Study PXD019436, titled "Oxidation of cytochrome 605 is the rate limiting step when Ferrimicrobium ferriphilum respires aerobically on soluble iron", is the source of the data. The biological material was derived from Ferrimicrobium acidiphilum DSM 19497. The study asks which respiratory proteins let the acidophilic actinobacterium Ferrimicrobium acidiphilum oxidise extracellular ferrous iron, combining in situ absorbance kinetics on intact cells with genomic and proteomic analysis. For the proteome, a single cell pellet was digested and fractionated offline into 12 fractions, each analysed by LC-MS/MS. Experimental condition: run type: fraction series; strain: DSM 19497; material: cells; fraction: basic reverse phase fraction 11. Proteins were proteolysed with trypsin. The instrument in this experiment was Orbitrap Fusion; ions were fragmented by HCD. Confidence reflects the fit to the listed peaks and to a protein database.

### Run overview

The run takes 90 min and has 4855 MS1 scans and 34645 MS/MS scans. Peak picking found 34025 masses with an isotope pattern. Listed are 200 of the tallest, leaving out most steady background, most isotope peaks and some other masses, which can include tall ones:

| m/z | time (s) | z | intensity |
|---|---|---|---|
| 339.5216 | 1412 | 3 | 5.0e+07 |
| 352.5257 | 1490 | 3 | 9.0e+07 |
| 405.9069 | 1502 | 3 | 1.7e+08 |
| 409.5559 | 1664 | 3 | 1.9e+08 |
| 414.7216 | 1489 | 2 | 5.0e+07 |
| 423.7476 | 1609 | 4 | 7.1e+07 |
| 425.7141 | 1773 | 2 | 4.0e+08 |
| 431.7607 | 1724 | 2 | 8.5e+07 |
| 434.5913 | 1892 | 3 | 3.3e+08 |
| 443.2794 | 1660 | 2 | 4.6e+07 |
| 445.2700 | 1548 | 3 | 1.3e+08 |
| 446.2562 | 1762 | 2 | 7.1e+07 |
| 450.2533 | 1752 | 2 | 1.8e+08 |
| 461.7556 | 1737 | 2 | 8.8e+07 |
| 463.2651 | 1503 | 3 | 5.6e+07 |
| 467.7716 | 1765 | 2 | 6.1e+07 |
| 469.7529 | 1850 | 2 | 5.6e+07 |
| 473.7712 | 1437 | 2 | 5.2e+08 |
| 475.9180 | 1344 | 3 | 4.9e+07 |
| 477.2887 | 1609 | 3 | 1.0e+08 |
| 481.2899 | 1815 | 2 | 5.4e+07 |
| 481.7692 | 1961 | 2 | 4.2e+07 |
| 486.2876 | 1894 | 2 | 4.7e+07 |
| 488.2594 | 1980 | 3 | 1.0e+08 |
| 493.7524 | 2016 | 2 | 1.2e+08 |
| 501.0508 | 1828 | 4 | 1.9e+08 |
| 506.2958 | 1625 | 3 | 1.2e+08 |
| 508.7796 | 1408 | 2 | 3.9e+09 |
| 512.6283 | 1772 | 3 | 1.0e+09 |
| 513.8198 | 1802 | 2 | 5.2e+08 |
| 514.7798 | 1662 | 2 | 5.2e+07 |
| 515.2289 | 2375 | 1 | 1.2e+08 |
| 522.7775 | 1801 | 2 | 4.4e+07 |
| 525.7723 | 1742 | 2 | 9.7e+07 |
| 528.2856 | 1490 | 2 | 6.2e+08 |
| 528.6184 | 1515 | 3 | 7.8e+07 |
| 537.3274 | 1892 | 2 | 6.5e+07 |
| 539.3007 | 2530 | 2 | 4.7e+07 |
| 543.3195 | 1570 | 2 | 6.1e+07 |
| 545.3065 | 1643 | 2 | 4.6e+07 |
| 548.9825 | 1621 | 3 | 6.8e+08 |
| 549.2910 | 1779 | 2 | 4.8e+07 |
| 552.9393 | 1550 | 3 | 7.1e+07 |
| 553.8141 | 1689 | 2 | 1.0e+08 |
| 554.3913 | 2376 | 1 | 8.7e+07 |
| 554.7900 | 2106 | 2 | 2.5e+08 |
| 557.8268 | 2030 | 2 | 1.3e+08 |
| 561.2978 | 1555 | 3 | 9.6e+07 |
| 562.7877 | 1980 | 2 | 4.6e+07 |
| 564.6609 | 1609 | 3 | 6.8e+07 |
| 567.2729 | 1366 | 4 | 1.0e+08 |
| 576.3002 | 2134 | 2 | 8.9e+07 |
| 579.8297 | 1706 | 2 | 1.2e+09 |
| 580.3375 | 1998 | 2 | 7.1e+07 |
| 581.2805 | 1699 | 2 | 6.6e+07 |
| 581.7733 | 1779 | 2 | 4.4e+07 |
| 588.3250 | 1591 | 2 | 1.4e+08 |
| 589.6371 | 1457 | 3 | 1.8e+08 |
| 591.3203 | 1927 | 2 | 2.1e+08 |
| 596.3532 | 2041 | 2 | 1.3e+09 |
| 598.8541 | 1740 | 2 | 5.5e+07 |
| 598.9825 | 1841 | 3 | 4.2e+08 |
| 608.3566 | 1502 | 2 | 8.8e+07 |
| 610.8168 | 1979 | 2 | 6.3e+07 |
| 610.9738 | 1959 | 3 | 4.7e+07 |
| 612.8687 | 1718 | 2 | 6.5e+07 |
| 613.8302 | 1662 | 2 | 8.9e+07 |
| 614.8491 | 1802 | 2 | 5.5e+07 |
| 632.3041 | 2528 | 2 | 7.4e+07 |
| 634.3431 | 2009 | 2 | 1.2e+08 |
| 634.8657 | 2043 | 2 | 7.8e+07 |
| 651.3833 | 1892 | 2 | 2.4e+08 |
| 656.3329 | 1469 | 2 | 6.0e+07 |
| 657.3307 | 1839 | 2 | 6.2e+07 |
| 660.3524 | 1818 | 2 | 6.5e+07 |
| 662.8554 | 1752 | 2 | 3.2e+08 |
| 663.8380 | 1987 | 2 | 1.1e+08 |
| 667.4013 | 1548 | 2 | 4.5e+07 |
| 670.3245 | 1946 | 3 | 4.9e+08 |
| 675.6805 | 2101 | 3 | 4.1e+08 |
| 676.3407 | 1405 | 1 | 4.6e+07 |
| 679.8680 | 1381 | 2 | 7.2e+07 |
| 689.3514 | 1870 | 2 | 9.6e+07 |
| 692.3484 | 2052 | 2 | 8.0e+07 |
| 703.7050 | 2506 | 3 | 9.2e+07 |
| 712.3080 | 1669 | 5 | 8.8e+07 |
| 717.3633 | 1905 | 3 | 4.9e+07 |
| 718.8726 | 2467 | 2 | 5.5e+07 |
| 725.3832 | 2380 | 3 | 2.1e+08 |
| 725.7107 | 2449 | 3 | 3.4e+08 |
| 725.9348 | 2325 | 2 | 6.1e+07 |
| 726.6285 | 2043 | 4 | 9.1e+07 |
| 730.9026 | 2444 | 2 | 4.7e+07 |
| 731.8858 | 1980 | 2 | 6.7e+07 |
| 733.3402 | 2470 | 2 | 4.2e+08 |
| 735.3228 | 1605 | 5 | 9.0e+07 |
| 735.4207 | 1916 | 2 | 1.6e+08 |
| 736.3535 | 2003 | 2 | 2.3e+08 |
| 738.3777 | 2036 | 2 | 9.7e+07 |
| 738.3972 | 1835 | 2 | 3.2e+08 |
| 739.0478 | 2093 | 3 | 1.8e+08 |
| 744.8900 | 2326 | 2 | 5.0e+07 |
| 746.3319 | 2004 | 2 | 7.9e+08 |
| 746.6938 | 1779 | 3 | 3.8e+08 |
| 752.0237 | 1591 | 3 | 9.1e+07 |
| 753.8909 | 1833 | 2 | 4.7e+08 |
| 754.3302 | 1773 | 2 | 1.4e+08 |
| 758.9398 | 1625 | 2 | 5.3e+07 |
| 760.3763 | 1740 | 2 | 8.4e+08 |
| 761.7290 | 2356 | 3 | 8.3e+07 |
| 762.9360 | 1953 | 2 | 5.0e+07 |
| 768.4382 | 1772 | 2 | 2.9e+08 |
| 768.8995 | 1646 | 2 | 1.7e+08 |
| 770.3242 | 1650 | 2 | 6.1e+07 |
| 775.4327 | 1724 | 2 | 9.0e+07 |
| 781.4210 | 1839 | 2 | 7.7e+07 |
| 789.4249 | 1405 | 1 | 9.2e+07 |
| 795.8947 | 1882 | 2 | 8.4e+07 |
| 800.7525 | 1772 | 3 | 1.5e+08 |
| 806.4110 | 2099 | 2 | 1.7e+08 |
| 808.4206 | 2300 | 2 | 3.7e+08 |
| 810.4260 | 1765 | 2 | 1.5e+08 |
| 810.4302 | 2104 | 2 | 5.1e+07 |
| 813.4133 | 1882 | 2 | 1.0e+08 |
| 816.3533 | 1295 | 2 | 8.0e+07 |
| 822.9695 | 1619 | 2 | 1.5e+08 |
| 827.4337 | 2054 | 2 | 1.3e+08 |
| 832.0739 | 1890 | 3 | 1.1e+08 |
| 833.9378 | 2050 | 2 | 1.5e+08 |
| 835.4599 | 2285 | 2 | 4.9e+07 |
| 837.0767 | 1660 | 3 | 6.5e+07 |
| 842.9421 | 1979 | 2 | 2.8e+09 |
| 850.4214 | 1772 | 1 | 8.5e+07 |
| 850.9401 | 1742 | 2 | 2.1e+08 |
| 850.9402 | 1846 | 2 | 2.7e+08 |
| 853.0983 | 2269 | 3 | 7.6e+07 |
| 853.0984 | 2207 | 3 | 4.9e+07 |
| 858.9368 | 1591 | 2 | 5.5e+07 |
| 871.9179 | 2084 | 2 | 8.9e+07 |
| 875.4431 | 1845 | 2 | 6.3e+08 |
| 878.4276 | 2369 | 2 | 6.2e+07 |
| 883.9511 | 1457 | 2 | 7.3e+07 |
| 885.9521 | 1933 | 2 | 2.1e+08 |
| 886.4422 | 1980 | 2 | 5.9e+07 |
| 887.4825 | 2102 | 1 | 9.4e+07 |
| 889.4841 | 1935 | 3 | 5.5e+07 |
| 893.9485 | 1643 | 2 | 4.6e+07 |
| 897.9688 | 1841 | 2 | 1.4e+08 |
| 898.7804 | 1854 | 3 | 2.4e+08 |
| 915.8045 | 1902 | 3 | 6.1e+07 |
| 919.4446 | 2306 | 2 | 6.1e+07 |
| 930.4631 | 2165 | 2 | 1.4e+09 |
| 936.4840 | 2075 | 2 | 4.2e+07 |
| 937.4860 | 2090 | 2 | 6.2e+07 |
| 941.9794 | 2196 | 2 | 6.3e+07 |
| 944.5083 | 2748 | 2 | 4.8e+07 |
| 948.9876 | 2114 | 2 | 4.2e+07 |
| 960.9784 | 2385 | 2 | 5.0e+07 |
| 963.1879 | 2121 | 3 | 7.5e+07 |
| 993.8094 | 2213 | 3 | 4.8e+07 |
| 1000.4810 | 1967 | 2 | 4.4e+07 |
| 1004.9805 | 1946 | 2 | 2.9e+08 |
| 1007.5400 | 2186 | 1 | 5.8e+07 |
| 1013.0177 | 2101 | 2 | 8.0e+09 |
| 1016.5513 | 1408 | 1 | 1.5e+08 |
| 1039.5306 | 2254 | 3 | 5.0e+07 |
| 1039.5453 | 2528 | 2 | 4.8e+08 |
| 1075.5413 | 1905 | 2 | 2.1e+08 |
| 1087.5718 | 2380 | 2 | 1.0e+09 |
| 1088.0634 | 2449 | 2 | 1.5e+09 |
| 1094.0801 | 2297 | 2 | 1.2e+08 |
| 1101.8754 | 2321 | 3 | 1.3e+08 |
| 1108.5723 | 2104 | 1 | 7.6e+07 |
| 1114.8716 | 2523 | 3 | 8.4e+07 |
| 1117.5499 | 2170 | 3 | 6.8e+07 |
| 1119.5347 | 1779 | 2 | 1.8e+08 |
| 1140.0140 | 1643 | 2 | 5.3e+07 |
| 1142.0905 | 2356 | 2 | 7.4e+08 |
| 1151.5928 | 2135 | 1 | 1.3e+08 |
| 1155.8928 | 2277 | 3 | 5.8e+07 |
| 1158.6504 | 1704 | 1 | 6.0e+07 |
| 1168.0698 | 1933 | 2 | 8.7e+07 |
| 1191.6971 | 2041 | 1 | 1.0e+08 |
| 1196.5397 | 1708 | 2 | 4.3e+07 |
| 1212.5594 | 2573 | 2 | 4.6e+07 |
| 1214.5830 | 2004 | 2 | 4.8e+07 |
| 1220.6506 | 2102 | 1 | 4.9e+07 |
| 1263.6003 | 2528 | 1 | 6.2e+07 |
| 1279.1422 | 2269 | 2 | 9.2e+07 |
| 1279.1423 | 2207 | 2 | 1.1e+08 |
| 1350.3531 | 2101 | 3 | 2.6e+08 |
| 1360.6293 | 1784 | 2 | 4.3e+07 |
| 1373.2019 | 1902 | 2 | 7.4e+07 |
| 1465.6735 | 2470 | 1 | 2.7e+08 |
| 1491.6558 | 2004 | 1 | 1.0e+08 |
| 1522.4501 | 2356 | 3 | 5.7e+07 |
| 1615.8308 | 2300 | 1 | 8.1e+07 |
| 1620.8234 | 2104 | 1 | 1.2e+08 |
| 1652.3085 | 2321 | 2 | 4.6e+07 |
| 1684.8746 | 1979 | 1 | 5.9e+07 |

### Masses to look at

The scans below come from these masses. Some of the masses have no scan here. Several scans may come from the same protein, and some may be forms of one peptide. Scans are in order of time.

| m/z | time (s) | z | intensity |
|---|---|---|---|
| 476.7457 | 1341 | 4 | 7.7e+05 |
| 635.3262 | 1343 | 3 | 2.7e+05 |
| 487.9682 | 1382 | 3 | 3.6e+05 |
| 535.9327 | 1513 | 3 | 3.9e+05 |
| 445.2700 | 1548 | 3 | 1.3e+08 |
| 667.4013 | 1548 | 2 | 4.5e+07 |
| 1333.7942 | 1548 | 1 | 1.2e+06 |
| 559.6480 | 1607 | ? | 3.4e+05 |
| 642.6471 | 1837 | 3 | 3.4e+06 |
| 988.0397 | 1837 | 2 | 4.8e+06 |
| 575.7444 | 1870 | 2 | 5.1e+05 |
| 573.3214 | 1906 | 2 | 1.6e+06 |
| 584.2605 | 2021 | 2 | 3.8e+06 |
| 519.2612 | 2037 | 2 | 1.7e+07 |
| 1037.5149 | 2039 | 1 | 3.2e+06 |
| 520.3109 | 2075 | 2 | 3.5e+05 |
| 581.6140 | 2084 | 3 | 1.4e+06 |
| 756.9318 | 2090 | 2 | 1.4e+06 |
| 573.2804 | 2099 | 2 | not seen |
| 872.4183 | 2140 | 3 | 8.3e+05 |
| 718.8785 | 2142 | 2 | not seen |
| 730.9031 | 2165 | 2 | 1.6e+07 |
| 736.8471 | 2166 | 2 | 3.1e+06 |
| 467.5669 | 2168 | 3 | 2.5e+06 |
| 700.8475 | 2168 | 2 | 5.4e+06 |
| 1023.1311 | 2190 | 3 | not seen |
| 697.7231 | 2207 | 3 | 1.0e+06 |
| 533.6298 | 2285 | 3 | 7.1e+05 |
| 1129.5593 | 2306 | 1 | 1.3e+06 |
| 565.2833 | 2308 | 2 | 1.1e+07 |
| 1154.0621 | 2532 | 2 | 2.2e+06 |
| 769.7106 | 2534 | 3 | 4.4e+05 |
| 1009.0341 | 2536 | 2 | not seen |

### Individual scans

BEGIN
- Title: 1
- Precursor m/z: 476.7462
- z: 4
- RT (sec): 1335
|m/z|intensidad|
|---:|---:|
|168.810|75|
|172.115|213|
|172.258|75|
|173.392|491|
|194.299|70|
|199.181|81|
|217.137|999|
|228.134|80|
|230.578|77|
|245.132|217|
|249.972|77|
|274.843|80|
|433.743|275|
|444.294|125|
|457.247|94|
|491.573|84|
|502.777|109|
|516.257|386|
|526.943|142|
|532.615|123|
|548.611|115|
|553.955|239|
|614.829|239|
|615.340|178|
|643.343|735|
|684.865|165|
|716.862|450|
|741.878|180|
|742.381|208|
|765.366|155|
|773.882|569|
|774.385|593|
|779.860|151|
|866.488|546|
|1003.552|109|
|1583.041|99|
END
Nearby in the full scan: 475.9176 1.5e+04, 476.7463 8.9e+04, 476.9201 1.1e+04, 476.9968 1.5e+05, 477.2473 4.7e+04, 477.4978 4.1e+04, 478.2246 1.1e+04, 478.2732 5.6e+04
Ranking:
  MIINM[+15.9949]GPQHPSTHGVLR - 0.99
Annotation: 217.137 -> a2 | 228.134 -> y6^3 | 245.132 -> b2 | 433.743 -> y8^2 | 444.294 -> y4 | 516.257 -> y14^3 | 553.955 -> y15^3 | 614.829 -> y11^2 | 643.343 -> y12^2 | 684.865 -> y13-64^2 | 716.862 -> y13^2 | 741.878 -> y14-64^2 | 742.381 -> y14-64^2 13C | 765.366 -> y14-17^2 | 773.882 -> y14^2 | 774.385 -> y14^2 13C | 866.488 -> y8 | 1003.552 -> y9

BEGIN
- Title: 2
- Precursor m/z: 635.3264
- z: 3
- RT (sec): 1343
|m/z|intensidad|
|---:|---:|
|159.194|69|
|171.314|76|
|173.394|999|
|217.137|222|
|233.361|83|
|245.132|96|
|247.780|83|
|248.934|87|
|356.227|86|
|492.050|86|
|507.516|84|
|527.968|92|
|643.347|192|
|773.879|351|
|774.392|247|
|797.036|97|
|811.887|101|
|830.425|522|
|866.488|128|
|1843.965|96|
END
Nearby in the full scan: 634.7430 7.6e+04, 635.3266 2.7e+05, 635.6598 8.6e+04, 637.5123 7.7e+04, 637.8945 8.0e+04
The same neutral mass as scan 1, at another charge and at about the same time. The peaks in common include that scan's b2, y8, y12^2 and y14^2.
Ranking:
  MIINM[+15.9949]GPQHPSTHGVLR - 0.90
Annotation: 217.137 -> a2 | 245.132 -> b2 | 643.347 -> y12^2 | 773.879 -> y14^2 | 830.425 -> y15^2 | 866.488 -> y8

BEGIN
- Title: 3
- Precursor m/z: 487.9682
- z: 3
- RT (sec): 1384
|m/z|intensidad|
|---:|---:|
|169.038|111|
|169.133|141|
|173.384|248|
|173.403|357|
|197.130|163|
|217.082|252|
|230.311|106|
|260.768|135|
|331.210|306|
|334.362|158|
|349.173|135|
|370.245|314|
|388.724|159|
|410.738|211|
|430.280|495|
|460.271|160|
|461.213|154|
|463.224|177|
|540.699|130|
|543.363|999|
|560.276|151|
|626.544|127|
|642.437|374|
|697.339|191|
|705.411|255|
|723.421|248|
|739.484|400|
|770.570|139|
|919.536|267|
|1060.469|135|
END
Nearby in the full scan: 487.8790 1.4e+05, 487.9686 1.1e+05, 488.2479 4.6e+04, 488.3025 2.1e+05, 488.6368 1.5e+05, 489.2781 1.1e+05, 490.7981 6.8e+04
Ranking:
  KVHGVTTPVIVGVR - 0.90
Annotation: 169.133 -> int. PV-28 | 197.130 -> int. PV | 331.210 -> y3 | 370.245 -> y7^2 | 410.738 -> b8^2 | 430.280 -> y4 | 460.271 -> b9^2 | 543.363 -> y5 | 642.437 -> y6 | 705.411 -> b7-18 | 723.421 -> b7 | 739.484 -> y7 | 919.536 -> b9

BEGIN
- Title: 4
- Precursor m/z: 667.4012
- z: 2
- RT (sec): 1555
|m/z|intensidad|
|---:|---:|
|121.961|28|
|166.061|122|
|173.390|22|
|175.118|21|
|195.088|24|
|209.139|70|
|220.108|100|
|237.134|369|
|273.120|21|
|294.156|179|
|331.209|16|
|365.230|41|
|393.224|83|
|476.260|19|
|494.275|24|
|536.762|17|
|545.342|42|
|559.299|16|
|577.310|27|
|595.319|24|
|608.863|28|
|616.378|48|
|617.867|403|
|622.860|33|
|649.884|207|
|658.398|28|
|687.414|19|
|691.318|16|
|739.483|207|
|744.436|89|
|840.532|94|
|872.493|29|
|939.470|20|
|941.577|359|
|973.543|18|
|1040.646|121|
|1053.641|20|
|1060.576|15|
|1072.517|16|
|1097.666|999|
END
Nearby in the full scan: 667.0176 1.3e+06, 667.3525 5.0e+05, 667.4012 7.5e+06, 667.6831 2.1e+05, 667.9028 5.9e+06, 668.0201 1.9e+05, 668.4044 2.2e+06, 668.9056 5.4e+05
Compared with scan 3, the neutral mass is about 128.09 Da lighter. The peaks in common include scan 3's y3 and y7. Moved by the same mass: that scan's b7 to 595.319 (b6 here).
Ranking:
  VHGVTTPVIVGVR - 0.99
Annotation: 175.118 -> y1 | 195.088 -> int. HG | 209.139 -> a2 | 237.134 -> b2 | 294.156 -> b3 | 331.209 -> y3 | 365.230 -> a4 | 393.224 -> b4 | 476.260 -> b5-18 | 494.275 -> b5 | 577.310 -> b6-18 | 595.319 -> b6 | 608.863 -> y12-18^2 | 617.867 -> y12^2 | 658.398 -> prec-18^2 | 739.483 -> y7 | 840.532 -> y8 | 941.577 -> y9 | 1040.646 -> y10 | 1097.666 -> y11
Probable second peptide in the scan: SANLVAHM[+15.9949]VSTQGAAGSIIR, charge 3, m/z 667.02; its peaks: 273.120 -> b3 | 545.342 -> y5 | 616.378 -> y6 | 687.414 -> y7 | 744.436 -> y8 | 872.493 -> y9 | 939.470 -> b9 | 973.543 -> y10 | 1060.576 -> y11

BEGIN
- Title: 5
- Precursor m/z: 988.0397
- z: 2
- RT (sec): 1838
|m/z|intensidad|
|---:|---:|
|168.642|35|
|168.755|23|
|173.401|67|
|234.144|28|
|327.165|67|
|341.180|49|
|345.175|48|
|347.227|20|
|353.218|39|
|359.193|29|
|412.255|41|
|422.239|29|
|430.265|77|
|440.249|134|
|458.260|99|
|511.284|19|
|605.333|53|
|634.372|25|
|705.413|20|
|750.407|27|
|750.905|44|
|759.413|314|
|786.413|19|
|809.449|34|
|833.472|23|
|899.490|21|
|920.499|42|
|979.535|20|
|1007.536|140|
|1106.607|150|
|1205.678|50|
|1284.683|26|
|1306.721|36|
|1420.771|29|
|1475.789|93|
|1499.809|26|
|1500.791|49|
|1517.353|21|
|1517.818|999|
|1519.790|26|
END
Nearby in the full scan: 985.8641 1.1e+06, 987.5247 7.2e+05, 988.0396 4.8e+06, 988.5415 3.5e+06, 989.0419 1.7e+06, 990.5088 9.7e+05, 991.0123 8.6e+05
Ranking:
  IASSVPNTVVSSQASSIISK - 0.99
Annotation: 234.144 -> y2 | 341.180 -> b4-18 | 345.175 -> int. ASSV | 347.227 -> y3 | 359.193 -> b4 | 430.265 -> a5 | 440.249 -> b5-18 | 458.260 -> b5 | 511.284 -> int. PNTVV | 634.372 -> y6 | 705.413 -> y7 | 750.407 -> y15-18^2 | 750.905 -> y15-17^2 | 759.413 -> y15^2 | 833.472 -> y8 | 920.499 -> y9 | 979.535 -> prec-17^2 | 1007.536 -> y10 | 1106.607 -> y11 | 1205.678 -> y12 | 1306.721 -> y13 | 1420.771 -> y14 | 1499.809 -> y15-18 | 1500.791 -> y15-17 | 1517.818 -> y15

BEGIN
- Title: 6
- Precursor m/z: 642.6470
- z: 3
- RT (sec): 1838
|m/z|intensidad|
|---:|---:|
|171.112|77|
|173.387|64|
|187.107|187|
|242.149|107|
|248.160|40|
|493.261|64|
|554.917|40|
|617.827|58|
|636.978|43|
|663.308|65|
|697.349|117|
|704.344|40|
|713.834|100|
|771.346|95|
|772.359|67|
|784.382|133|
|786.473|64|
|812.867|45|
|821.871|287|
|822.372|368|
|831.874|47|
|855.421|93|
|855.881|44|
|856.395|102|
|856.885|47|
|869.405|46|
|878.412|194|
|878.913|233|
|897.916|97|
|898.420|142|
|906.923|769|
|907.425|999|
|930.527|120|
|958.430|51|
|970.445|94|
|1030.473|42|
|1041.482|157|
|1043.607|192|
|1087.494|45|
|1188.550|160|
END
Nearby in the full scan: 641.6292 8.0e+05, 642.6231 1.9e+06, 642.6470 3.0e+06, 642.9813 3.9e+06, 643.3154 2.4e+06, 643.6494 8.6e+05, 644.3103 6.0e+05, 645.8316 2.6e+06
Ranking:
  IGLTDTHFADASGFSSATK - 0.99
Annotation: 171.112 -> b2 | 248.160 -> y2 | 493.261 -> y5 | 663.308 -> y13^2 | 697.349 -> y7 | 713.834 -> y14^2 | 771.346 -> y15^2 | 784.382 -> y8 | 812.867 -> y16-18^2 | 821.871 -> y16^2 | 822.372 -> y16^2 13C | 855.421 -> y9 | 869.405 -> y17-18^2 | 878.412 -> y17^2 | 878.913 -> y17^2 13C | 897.916 -> y18-18^2 | 898.420 -> y18-18^2 13C | 906.923 -> y18^2 | 907.425 -> y18^2 13C | 970.445 -> y10 | 1041.482 -> y11 | 1188.550 -> y12

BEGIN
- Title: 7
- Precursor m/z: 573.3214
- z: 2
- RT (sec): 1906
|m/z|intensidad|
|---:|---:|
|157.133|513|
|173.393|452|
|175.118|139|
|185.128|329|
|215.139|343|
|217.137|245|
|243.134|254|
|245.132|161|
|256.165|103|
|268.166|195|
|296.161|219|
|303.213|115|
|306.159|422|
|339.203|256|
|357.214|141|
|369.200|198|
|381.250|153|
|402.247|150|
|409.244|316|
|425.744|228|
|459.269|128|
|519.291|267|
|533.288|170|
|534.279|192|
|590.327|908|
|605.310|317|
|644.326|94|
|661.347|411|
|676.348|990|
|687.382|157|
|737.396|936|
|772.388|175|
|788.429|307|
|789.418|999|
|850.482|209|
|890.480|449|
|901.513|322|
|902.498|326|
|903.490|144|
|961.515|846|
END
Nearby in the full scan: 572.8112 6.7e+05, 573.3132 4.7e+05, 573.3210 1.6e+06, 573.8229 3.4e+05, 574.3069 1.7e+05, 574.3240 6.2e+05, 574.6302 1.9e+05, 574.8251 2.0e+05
Ranking:
  AIATIAAIDMR - 0.99
Annotation: 157.133 -> a2 | 175.118 -> y1 | 185.128 -> b2 | 215.139 -> int. TI | 256.165 -> b3 | 306.159 -> y2 | 339.203 -> b4-18 | 357.214 -> b4 | 605.310 -> y5 | 676.348 -> y6 | 890.480 -> y8 | 961.515 -> y9

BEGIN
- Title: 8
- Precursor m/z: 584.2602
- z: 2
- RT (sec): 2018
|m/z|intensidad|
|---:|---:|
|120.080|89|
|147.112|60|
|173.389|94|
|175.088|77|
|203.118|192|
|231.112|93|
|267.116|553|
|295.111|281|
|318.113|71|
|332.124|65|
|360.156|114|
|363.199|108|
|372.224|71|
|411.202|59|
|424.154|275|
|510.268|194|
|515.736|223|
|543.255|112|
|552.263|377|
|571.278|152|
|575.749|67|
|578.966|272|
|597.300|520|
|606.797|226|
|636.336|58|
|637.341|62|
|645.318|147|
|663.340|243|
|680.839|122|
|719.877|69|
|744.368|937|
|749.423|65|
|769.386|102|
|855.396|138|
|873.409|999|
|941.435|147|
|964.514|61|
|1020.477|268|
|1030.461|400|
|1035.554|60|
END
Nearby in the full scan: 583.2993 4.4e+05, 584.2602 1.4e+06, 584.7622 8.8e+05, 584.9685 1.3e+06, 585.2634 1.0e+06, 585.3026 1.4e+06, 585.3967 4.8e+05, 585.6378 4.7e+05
Ranking:
  M[+15.9949]FEFSFTSR - 0.99
Annotation: 120.080 -> imm. F | 231.112 -> b2-64 | 267.116 -> a2 | 295.111 -> b2 | 360.156 -> b3-64 | 363.199 -> y3 | 424.154 -> b3 | 510.268 -> y4 | 552.263 -> prec-64^2 | 575.749 -> prec-17^2 | 597.300 -> y5 | 744.368 -> y6 | 855.396 -> y7-18 | 873.409 -> y7 | 1020.477 -> y8

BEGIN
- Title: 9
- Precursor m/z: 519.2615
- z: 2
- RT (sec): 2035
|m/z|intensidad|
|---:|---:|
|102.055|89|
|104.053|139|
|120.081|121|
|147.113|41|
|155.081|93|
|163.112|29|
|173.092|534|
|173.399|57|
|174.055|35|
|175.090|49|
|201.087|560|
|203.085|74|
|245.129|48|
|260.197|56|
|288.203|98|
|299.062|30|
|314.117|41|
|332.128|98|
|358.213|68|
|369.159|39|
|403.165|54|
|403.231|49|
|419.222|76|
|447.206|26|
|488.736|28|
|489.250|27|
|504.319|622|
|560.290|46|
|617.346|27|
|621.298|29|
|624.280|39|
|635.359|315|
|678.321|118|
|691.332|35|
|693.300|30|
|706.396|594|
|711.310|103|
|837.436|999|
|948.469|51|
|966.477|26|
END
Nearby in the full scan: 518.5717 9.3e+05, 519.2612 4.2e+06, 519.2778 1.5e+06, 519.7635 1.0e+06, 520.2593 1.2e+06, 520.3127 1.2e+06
Ranking:
  AQ[+0.9840]MAMPFLK - 0.99
Annotation: 104.053 -> imm. M | 120.081 -> imm. F | 147.113 -> y1 | 173.092 -> a2 | 175.090 -> int. MA-28 | 201.087 -> b2 | 203.085 -> int. MA | 245.129 -> int. PF | 260.197 -> y2 | 314.117 -> b3-18 | 332.128 -> b3 | 358.213 -> int. PFL | 403.165 -> b4 | 419.222 -> y7^2 | 447.206 -> int. AMPF | 489.250 -> int. MPFL | 504.319 -> y4 | 635.359 -> y5 | 706.396 -> y6 | 837.436 -> y7 | 966.477 -> y8

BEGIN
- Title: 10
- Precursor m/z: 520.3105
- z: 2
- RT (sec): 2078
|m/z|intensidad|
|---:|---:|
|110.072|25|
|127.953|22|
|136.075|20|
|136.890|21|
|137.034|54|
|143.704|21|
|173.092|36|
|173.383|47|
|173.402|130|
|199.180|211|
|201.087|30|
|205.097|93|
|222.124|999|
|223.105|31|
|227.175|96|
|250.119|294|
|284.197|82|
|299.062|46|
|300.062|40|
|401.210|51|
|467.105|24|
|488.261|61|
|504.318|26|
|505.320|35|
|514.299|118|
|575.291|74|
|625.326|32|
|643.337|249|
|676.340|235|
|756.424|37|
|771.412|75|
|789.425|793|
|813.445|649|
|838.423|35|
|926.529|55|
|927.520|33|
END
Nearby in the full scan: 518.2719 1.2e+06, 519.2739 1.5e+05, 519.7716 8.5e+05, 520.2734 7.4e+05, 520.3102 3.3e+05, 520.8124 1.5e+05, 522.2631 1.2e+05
Ranking:
  LLGIELPER - 0.99
Annotation: 199.180 -> a2 | 227.175 -> b2 | 284.197 -> b3 | 401.210 -> y3 | 514.299 -> y4 | 625.326 -> y5-18 | 643.337 -> y5 | 756.424 -> y6 | 813.445 -> y7 | 926.529 -> y8

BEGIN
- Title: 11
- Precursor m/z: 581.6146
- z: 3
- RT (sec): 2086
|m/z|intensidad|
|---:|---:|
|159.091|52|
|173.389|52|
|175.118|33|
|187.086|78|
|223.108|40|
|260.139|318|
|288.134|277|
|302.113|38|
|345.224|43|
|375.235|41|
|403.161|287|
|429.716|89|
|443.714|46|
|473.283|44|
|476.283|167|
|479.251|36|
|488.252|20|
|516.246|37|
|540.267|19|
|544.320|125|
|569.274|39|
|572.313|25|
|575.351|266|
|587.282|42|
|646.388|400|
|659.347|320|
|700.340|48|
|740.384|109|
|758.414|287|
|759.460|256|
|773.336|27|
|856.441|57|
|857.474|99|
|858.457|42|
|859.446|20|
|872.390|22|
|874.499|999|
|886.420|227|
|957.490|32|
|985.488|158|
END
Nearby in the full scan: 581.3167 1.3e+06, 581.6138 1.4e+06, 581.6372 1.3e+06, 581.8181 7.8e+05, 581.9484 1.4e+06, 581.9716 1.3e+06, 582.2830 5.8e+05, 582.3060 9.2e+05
Ranking:
  SYYQFNSLSIETYK - 0.60
Annotation: 223.108 -> a2 | 540.267 -> y4 | 740.384 -> y6
Probable second peptide in the scan: TWDLAVTSLR, charge 2, m/z 581.32; its peaks: 175.118 -> y1 | 288.134 -> b2 | 375.235 -> y3 | 403.161 -> b3 | 476.283 -> y4 | 516.246 -> b4 | 575.351 -> y5 | 587.282 -> b5 | 646.388 -> y6 | 874.499 -> y8

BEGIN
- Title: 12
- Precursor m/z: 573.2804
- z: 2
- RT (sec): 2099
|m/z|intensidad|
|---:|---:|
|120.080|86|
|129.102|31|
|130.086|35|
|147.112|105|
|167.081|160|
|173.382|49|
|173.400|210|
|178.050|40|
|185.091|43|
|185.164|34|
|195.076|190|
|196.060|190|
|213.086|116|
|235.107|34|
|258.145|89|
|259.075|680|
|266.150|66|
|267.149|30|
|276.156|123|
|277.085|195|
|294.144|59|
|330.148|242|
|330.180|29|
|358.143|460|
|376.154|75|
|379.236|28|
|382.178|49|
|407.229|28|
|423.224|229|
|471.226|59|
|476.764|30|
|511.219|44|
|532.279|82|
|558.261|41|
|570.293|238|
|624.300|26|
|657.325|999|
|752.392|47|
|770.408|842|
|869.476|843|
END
Ranking:
  EM[+15.9949]VLSFFEK - 0.99
Annotation: 120.080 -> imm. F | 129.102 -> y1-18 | 130.086 -> y1-17 | 147.112 -> y1 | 213.086 -> b2-64 | 235.107 -> int. SF | 258.145 -> y2-18 | 259.075 -> b2-18 | 276.156 -> y2 | 277.085 -> b2 | 358.143 -> b3-18 | 376.154 -> b3 | 382.178 -> int. SFF | 423.224 -> y3 | 471.226 -> b4-18 | 511.219 -> int. SFFE | 558.261 -> b5-18 | 570.293 -> y4 | 657.325 -> y5 | 752.392 -> y6-18 | 770.408 -> y6 | 869.476 -> y7

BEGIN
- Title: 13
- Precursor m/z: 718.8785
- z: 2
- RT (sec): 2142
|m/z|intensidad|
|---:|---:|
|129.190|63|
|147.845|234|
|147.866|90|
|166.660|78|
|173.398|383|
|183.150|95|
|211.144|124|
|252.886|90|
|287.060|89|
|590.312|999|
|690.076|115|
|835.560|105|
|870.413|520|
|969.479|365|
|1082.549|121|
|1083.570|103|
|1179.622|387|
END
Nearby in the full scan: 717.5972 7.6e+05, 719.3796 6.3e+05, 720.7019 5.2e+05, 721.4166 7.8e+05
Ranking:
  SGLPLVGQEFAYR - 0.90
Annotation: 183.150 -> int. LP-28 | 211.144 -> int. LP | 590.312 -> y10^2 | 870.413 -> y7 | 969.479 -> y8 | 1179.622 -> y10

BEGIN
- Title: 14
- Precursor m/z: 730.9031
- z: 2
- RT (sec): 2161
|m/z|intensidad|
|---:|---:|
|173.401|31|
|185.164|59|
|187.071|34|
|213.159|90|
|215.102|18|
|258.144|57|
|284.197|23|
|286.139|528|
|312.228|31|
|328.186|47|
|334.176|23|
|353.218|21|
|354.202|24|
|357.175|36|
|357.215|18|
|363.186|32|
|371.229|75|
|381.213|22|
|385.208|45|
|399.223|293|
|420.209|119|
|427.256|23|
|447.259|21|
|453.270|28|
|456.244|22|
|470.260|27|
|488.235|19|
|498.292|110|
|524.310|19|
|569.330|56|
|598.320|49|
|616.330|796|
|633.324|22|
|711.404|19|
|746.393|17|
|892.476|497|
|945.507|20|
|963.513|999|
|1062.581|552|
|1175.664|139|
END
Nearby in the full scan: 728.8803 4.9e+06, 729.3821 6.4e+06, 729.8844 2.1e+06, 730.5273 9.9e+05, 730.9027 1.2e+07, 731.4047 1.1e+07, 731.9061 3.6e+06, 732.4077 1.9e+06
Ranking:
  ADVLVAYLPVGSEK - 0.99
Annotation: 185.164 -> int. VL-28 | 187.071 -> b2 | 213.159 -> int. VL | 215.102 -> int. DV | 258.144 -> a3 | 284.197 -> int. LVA | 286.139 -> b3 | 312.228 -> int. VLV | 328.186 -> int. DVL | 334.176 -> int. VAY | 363.186 -> y3 | 371.229 -> a4 | 381.213 -> b4-18 | 399.223 -> b4 | 420.209 -> y4 | 427.256 -> int. DVLV | 447.259 -> int. LVAY | 498.292 -> b5 | 569.330 -> b6 | 598.320 -> y6-18 | 616.330 -> y6 | 711.404 -> y7-18 | 892.476 -> y8 | 945.507 -> y9-18 | 963.513 -> y9 | 1062.581 -> y10 | 1175.664 -> y11

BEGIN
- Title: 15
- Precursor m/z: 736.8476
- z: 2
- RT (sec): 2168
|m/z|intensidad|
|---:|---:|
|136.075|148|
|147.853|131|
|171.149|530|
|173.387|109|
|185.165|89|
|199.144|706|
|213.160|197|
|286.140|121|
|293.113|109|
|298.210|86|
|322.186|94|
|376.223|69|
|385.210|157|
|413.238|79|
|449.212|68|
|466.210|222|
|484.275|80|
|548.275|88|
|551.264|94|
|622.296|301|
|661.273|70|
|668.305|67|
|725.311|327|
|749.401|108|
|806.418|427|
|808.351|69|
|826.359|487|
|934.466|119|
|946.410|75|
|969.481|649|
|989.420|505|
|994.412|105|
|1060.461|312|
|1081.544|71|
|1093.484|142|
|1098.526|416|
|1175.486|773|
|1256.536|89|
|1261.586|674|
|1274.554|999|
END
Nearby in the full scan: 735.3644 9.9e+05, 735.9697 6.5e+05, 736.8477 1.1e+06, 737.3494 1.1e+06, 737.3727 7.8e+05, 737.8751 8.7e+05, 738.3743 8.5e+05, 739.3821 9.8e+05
Ranking:
  VVVDAYTGAMHFY - 0.99
Annotation: 136.075 -> imm. Y | 171.149 -> a2 | 199.144 -> b2 | 286.140 -> int. VDA | 298.210 -> b3 | 385.210 -> int. VVDA | 413.238 -> b4 | 466.210 -> y3 | 484.275 -> b5 | 725.311 -> y6 | 808.351 -> y7-18 | 826.359 -> y7 | 989.420 -> y8 | 1060.461 -> y9 | 1175.486 -> y10 | 1256.536 -> y11-18 | 1274.554 -> y11

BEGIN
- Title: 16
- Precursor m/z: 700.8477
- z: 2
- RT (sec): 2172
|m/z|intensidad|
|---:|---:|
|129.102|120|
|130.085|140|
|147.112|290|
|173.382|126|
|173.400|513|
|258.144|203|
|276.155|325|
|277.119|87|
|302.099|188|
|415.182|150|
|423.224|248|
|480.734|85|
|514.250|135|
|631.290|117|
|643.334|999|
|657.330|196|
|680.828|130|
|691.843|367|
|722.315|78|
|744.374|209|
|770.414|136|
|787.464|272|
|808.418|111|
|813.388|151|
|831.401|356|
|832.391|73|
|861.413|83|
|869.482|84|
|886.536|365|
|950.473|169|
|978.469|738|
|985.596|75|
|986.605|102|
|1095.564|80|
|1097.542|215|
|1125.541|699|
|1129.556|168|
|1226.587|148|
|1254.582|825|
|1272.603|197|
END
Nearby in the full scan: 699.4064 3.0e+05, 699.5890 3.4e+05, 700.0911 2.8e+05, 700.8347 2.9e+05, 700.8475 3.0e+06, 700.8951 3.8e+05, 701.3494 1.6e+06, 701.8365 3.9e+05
Compared with scan 12, this peptide measures about 255.13 Da heavier. The peaks in common include scan 12's y1, y2, y3, y5, y6 and y7. Shifted by that mass: that scan's b3 to 631.290 (b5 here).
Ranking:
  DREMVLSFFEK - 0.99
Annotation: 129.102 -> y1-18 | 130.085 -> y1-17 | 147.112 -> y1 | 258.144 -> y2-18 | 276.155 -> y2 | 277.119 -> int. FE | 423.224 -> y3 | 480.734 -> b8-18^2 | 631.290 -> b5 | 643.334 -> y10^2 | 657.330 -> y5 | 691.843 -> prec-18^2 | 744.374 -> b6 | 770.414 -> y6 | 813.388 -> b7-18 | 831.401 -> b7 | 869.482 -> y7 | 950.473 -> a8 | 978.469 -> b8 | 1097.542 -> a9 | 1125.541 -> b9 | 1129.556 -> y9 | 1226.587 -> a10 | 1254.582 -> b10

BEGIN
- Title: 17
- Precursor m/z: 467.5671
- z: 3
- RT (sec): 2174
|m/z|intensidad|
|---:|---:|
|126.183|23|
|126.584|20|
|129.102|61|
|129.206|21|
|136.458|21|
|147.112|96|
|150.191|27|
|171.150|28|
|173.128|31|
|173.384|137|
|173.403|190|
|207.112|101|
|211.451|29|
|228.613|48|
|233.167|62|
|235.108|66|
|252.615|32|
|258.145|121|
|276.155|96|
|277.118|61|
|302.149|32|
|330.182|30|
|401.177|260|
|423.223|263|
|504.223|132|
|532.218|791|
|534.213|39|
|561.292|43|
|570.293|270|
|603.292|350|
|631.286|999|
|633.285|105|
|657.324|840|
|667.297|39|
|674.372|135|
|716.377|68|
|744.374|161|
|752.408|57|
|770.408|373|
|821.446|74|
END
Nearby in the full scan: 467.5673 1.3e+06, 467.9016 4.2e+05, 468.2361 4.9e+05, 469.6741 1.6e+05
The same neutral mass as scan 16, at another charge and at about the same time. Recurring here: that scan's b5, b6, y1, y2, y3, y5 and y6.
Ranking:
  DREMVLSFFEK - 0.99
Annotation: 129.102 -> y1-18 | 147.112 -> y1 | 207.112 -> int. SF-28 | 235.108 -> int. SF | 258.145 -> y2-18 | 276.155 -> y2 | 277.118 -> int. FE | 401.177 -> b3 | 423.223 -> y3 | 504.223 -> a4 | 532.218 -> b4 | 570.293 -> y4 | 603.292 -> a5 | 631.286 -> b5 | 657.324 -> y5 | 716.377 -> a6 | 744.374 -> b6 | 770.408 -> y6

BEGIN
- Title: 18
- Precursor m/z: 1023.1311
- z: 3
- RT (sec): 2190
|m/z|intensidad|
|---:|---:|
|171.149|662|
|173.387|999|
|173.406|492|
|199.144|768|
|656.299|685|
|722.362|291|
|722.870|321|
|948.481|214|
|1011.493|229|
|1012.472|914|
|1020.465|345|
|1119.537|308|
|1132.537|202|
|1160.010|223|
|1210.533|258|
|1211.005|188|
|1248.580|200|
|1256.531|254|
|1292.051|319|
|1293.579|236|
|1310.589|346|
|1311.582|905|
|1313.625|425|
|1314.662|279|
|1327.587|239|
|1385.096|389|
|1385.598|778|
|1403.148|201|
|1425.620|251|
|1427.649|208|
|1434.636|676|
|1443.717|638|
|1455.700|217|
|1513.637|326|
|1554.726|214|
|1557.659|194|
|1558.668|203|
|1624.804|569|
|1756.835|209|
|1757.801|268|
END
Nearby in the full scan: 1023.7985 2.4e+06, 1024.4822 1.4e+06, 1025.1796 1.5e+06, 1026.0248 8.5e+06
Ranking:
  VVVDAYTGAMHFYVSDPSDPM[+15.9949]IQ[+0.9840]SYEK with an M+1 precursor - 0.70
Annotation: 171.149 -> a2 | 199.144 -> b2 | 656.299 -> y11^2 | 1012.472 -> y8 | 1160.010 -> y20^2 | 1210.533 -> y21^2 | 1292.051 -> y22^2 | 1293.579 -> y11-18 | 1311.582 -> y11 | 1327.587 -> y23^2 | 1385.096 -> y24^2 | 1385.598 -> y24^2 13C | 1425.620 -> y25-18^2 | 1434.636 -> y25^2 | 1513.637 -> y13

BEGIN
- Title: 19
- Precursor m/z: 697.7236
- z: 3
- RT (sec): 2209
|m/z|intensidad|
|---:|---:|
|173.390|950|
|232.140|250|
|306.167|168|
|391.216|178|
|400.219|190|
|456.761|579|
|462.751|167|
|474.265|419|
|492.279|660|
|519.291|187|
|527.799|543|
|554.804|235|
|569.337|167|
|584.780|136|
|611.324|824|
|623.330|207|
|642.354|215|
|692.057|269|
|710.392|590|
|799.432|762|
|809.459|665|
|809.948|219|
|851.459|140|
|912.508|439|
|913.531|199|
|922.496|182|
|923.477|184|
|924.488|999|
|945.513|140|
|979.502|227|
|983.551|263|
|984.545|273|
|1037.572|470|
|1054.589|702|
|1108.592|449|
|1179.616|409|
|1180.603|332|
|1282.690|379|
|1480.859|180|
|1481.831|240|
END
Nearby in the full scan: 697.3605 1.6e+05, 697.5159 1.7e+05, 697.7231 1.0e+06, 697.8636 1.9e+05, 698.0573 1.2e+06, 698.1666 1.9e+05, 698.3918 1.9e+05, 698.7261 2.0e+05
Ranking: unidentified

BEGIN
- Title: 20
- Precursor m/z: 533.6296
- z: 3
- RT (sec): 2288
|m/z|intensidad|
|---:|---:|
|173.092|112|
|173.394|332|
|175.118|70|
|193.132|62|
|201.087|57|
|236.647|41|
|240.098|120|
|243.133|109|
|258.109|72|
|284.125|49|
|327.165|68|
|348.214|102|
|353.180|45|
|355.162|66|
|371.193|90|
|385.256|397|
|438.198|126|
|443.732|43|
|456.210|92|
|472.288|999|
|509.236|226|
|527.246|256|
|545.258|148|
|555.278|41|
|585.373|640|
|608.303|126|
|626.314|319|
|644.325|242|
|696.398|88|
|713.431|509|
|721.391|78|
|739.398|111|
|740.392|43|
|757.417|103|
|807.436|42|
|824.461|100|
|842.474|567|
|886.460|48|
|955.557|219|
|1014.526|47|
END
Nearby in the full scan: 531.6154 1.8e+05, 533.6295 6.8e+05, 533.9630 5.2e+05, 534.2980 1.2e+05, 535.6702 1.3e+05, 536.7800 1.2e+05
Ranking:
  EATATAVIEQLSPIR - 0.99
Annotation: 173.092 -> a2 | 175.118 -> y1 | 193.132 -> y3^2 | 201.087 -> b2 | 236.647 -> y4^2 | 240.098 -> int. EQ-18 | 243.133 -> int. IE | 258.109 -> int. EQ | 284.125 -> b3-18 | 348.214 -> y6-18^2 | 353.180 -> int. IEQ-18 | 355.162 -> b4-18 | 371.193 -> int. IEQ | 385.256 -> y3 | 456.210 -> b5-18 | 472.288 -> y4 | 527.246 -> b6-18 | 545.258 -> b6 | 585.373 -> y5 | 626.314 -> b7-18 | 644.325 -> b7 | 696.398 -> y6-17 | 713.431 -> y6 | 739.398 -> b8-18 | 824.461 -> y7-18 | 842.474 -> y7 | 886.460 -> b9 | 955.557 -> y8

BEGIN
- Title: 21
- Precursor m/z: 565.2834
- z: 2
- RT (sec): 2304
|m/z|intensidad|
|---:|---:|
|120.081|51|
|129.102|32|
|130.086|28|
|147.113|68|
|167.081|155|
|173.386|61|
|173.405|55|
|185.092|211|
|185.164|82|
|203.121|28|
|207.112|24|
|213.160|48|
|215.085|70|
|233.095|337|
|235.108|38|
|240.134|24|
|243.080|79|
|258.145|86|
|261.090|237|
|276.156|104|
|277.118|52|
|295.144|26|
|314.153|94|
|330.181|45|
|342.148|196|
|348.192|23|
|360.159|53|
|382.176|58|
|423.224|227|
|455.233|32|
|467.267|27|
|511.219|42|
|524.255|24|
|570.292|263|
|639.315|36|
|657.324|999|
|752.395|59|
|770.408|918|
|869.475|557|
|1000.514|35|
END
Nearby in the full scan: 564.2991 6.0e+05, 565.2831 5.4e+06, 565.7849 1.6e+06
Against scan 12, this peptide measures about 15.99 Da lighter. Shared peaks include scan 12's y1, y2, y3, y4, y5, y6 and y7. Moved by the same mass: that scan's b2 to 261.090, b3 to 360.159.
Ranking:
  EMVLSFFEK - 0.99
Annotation: 120.081 -> imm. F | 129.102 -> y1-18 | 130.086 -> y1-17 | 147.113 -> y1 | 185.164 -> int. VL-28 | 207.112 -> int. SF-28 | 213.160 -> int. VL | 233.095 -> a2 | 235.108 -> int. SF | 243.080 -> b2-18 | 258.145 -> y2-18 | 261.090 -> b2 | 276.156 -> y2 | 277.118 -> int. FE | 295.144 -> int. FF | 330.181 -> int. LSF-18 | 342.148 -> b3-18 | 348.192 -> int. LSF | 360.159 -> b3 | 382.176 -> int. SFF | 423.224 -> y3 | 455.233 -> b4-18 | 511.219 -> int. SFFE | 570.292 -> y4 | 639.315 -> y5-18 | 657.324 -> y5 | 752.395 -> y6-18 | 770.408 -> y6 | 869.475 -> y7 | 1000.514 -> y8

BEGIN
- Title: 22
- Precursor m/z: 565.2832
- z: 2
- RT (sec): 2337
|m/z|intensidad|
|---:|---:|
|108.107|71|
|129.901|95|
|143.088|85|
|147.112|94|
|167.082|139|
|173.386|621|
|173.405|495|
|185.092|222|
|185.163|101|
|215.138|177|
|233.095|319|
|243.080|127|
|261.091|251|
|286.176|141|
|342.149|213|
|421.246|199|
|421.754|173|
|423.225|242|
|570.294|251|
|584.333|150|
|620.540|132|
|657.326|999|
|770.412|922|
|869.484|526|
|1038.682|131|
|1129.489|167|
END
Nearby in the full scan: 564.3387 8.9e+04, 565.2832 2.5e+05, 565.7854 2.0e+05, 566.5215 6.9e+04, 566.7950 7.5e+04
Same precursor as scan 21. The peaks in common include scan 21's b2, y1, y3, y4, y5, y6 and y7.
Ranking:
  EMVLSFFEK - 0.99
Annotation: 147.112 -> y1 | 233.095 -> a2 | 243.080 -> b2-18 | 261.091 -> b2 | 342.149 -> b3-18 | 423.225 -> y3 | 570.294 -> y4 | 657.326 -> y5 | 770.412 -> y6 | 869.484 -> y7

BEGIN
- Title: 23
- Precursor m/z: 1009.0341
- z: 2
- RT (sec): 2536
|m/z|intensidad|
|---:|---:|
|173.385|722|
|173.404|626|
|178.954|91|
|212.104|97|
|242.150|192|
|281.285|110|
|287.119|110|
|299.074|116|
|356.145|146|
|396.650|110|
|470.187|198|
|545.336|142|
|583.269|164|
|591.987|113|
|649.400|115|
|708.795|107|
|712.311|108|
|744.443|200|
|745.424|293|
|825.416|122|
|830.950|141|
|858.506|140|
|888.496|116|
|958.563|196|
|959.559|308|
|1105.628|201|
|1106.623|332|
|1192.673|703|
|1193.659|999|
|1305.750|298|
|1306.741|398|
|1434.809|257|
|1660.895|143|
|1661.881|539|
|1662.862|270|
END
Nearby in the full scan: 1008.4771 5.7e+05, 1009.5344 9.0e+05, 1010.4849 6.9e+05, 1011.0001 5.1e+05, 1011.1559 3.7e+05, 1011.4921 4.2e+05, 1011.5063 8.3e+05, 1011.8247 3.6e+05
Ranking:
  LQN[+0.9840]PEQISFTIAQ[+0.9840]GSLLR - 0.90
Annotation: 242.150 -> b2 | 470.187 -> int. QN[+0.9840]PE | 545.336 -> y5 | 583.269 -> b5 | 745.424 -> y7 | 830.950 -> y15^2 | 858.506 -> y8 | 959.559 -> y9 | 1106.623 -> y10 | 1193.659 -> y11 | 1306.741 -> y12 | 1434.809 -> y13 | 1660.895 -> y15

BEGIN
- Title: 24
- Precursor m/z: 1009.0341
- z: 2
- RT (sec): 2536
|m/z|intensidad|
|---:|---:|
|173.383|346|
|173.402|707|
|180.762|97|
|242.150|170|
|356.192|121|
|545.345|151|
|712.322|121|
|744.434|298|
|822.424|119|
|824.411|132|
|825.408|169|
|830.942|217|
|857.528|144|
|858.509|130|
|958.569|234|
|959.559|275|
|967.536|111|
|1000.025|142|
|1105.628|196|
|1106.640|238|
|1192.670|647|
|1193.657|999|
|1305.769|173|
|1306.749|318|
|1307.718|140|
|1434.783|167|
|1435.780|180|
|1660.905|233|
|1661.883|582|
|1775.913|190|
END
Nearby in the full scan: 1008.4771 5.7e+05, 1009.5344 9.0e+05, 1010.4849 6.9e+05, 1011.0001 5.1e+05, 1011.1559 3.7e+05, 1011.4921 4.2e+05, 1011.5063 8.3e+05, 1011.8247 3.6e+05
Ranking:
  LQN[+0.9840]PEQ[+0.9840]ISFTIAQGSLLR - 0.35
  LQNPEQ[+0.9840]ISFTIAQ[+0.9840]GSLLR - 0.05
Positional isomers that this scan does not fully resolve.
Annotation (best match): 242.150 -> b2 | 545.345 -> y5 | 712.322 -> b6 | 744.434 -> y7 | 822.424 -> y15-17^2 | 825.408 -> b7 | 830.942 -> y15^2 | 857.528 -> y8 | 958.569 -> y9 | 1000.025 -> prec-18^2 | 1105.628 -> y10 | 1106.640 -> y10 13C | 1192.670 -> y11 | 1305.769 -> y12 | 1434.783 -> y13 | 1435.780 -> y13 13C | 1660.905 -> y15 | 1775.913 -> y16

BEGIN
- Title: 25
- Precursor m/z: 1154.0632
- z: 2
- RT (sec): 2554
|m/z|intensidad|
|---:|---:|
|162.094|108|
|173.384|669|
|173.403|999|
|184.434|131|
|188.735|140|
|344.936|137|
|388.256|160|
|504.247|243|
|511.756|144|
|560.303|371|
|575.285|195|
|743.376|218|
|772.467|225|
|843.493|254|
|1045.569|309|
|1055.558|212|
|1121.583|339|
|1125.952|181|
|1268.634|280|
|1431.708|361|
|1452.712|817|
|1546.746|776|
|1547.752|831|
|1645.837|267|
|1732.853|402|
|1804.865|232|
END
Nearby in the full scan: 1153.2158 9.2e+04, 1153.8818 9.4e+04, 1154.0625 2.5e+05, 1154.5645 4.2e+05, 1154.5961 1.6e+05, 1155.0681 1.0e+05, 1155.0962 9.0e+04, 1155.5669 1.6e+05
Ranking:
  FVEQASVDYFDYAVIGDAVAK - 0.99
Annotation: 388.256 -> y4 | 504.247 -> b4 | 560.303 -> y6 | 575.285 -> b5 | 743.376 -> b7-18 | 772.467 -> y8 | 843.493 -> y9 | 1121.583 -> y11 | 1268.634 -> y12 | 1431.708 -> y13 | 1546.746 -> y14 | 1547.752 -> y14 13C | 1645.837 -> y15 | 1732.853 -> y16 | 1804.865 -> b16

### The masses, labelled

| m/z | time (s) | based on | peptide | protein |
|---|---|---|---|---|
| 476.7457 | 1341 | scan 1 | MIINM[+15.9949]GPQHPSTHGVLR | nqo4 |
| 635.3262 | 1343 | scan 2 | MIINM[+15.9949]GPQHPSTHGVLR | nqo4 |
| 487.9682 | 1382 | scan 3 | KVHGVTTPVIVGVR | Uncharacterized protein (A0A0D8FVY4) |
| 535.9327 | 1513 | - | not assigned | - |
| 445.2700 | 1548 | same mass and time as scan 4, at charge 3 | VHGVTTPVIVGVR | Uncharacterized protein (A0A0D8FVY4) |
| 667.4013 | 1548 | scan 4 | VHGVTTPVIVGVR | Uncharacterized protein (A0A0D8FVY4) |
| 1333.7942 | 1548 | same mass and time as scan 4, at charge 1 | VHGVTTPVIVGVR | Uncharacterized protein (A0A0D8FVY4) |
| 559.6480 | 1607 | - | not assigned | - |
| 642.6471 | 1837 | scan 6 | IGLTDTHFADASGFSSATK | dacA |
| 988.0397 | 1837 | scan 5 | IASSVPNTVVSSQASSIISK | Uncharacterized protein (A0A0D8FVY4) |
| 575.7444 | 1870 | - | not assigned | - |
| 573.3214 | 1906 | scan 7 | AIATIAAIDMR | dacA |
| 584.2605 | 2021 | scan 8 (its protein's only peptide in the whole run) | M[+15.9949]FEFSFTSR | nqo9 (rests on one peptide) |
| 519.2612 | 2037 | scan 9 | AQ[+0.9840]MAMPFLK | Uncharacterized protein (A0A0D8FVY4) |
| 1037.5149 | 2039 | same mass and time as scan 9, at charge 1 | AQ[+0.9840]MAMPFLK | Uncharacterized protein (A0A0D8FVY4) |
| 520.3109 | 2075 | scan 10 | LLGIELPER | nqo4 |
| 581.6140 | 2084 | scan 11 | SYYQFNSLSIETYK (uncertain) | Uncharacterized protein (A0A0D8FVY4), if the peptide is right |
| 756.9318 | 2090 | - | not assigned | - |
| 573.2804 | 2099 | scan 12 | EM[+15.9949]VLSFFEK | nqo4 |
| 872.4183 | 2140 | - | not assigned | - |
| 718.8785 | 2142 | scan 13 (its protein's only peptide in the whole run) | SGLPLVGQEFAYR | N-terminal of MaoC-like dehydratase domain-containing protein (A0A0D8FVL5) (rests on one peptide) |
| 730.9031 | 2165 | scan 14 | ADVLVAYLPVGSEK | ino1 |
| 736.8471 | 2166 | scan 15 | VVVDAYTGAMHFY | Uncharacterized protein (A0A0D8FVY4) |
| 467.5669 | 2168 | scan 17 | DREMVLSFFEK | nqo4 |
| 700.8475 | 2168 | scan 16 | DREMVLSFFEK | nqo4 |
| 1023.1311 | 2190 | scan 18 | VVVDAYTGAMHFYVSDPSDPM[+15.9949]IQ[+0.9840]SYEK with an M+1 precursor (uncertain) | Uncharacterized protein (A0A0D8FVY4), if the peptide is right |
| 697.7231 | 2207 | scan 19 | not assigned | - |
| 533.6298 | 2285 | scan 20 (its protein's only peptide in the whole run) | EATATAVIEQLSPIR | trpS (rests on one peptide) |
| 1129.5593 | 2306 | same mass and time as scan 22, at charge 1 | EMVLSFFEK | nqo4 |
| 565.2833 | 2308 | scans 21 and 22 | EMVLSFFEK | nqo4 |
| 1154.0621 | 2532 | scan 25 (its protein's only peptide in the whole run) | FVEQASVDYFDYAVIGDAVAK | Uncharacterized protein (A0A0D8FU85) (rests on one peptide) |
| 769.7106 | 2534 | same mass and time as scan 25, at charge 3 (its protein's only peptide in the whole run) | FVEQASVDYFDYAVIGDAVAK | Uncharacterized protein (A0A0D8FU85) (rests on one peptide) |
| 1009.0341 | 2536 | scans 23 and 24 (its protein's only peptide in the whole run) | LQN[+0.9840]PEQISFTIAQ[+0.9840]GSLLR | L,D-transpeptidase catalytic domain (A0A0D8FTX7) (rests on one peptide) |

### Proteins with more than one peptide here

- Scans 1, 2, 10, 12, 16, 17, 21 and 22: 4 peptides of NADH-quinone oxidoreductase subunit D (nqo4, A0A0D8FXH2). These scans cover residues 67-83, 145-153 and 193-203 of its 450 residues.
- Scans 3, 4, 5, 9 and 15: 5 peptides of Uncharacterized protein (FEAC_18960, A0A0D8FVY4). These scans cover residues 398-411, 554-562, 620-632 and 890-909 of its 954 residues. Scans 11 and 18 may belong here too.
- Scans 6 and 7: 2 peptides of D-alanyl-D-alanine carboxypeptidase DacA (dacA, A0A0D8FVN9). These scans cover residues 223-241 and 246-256 of its 450 residues.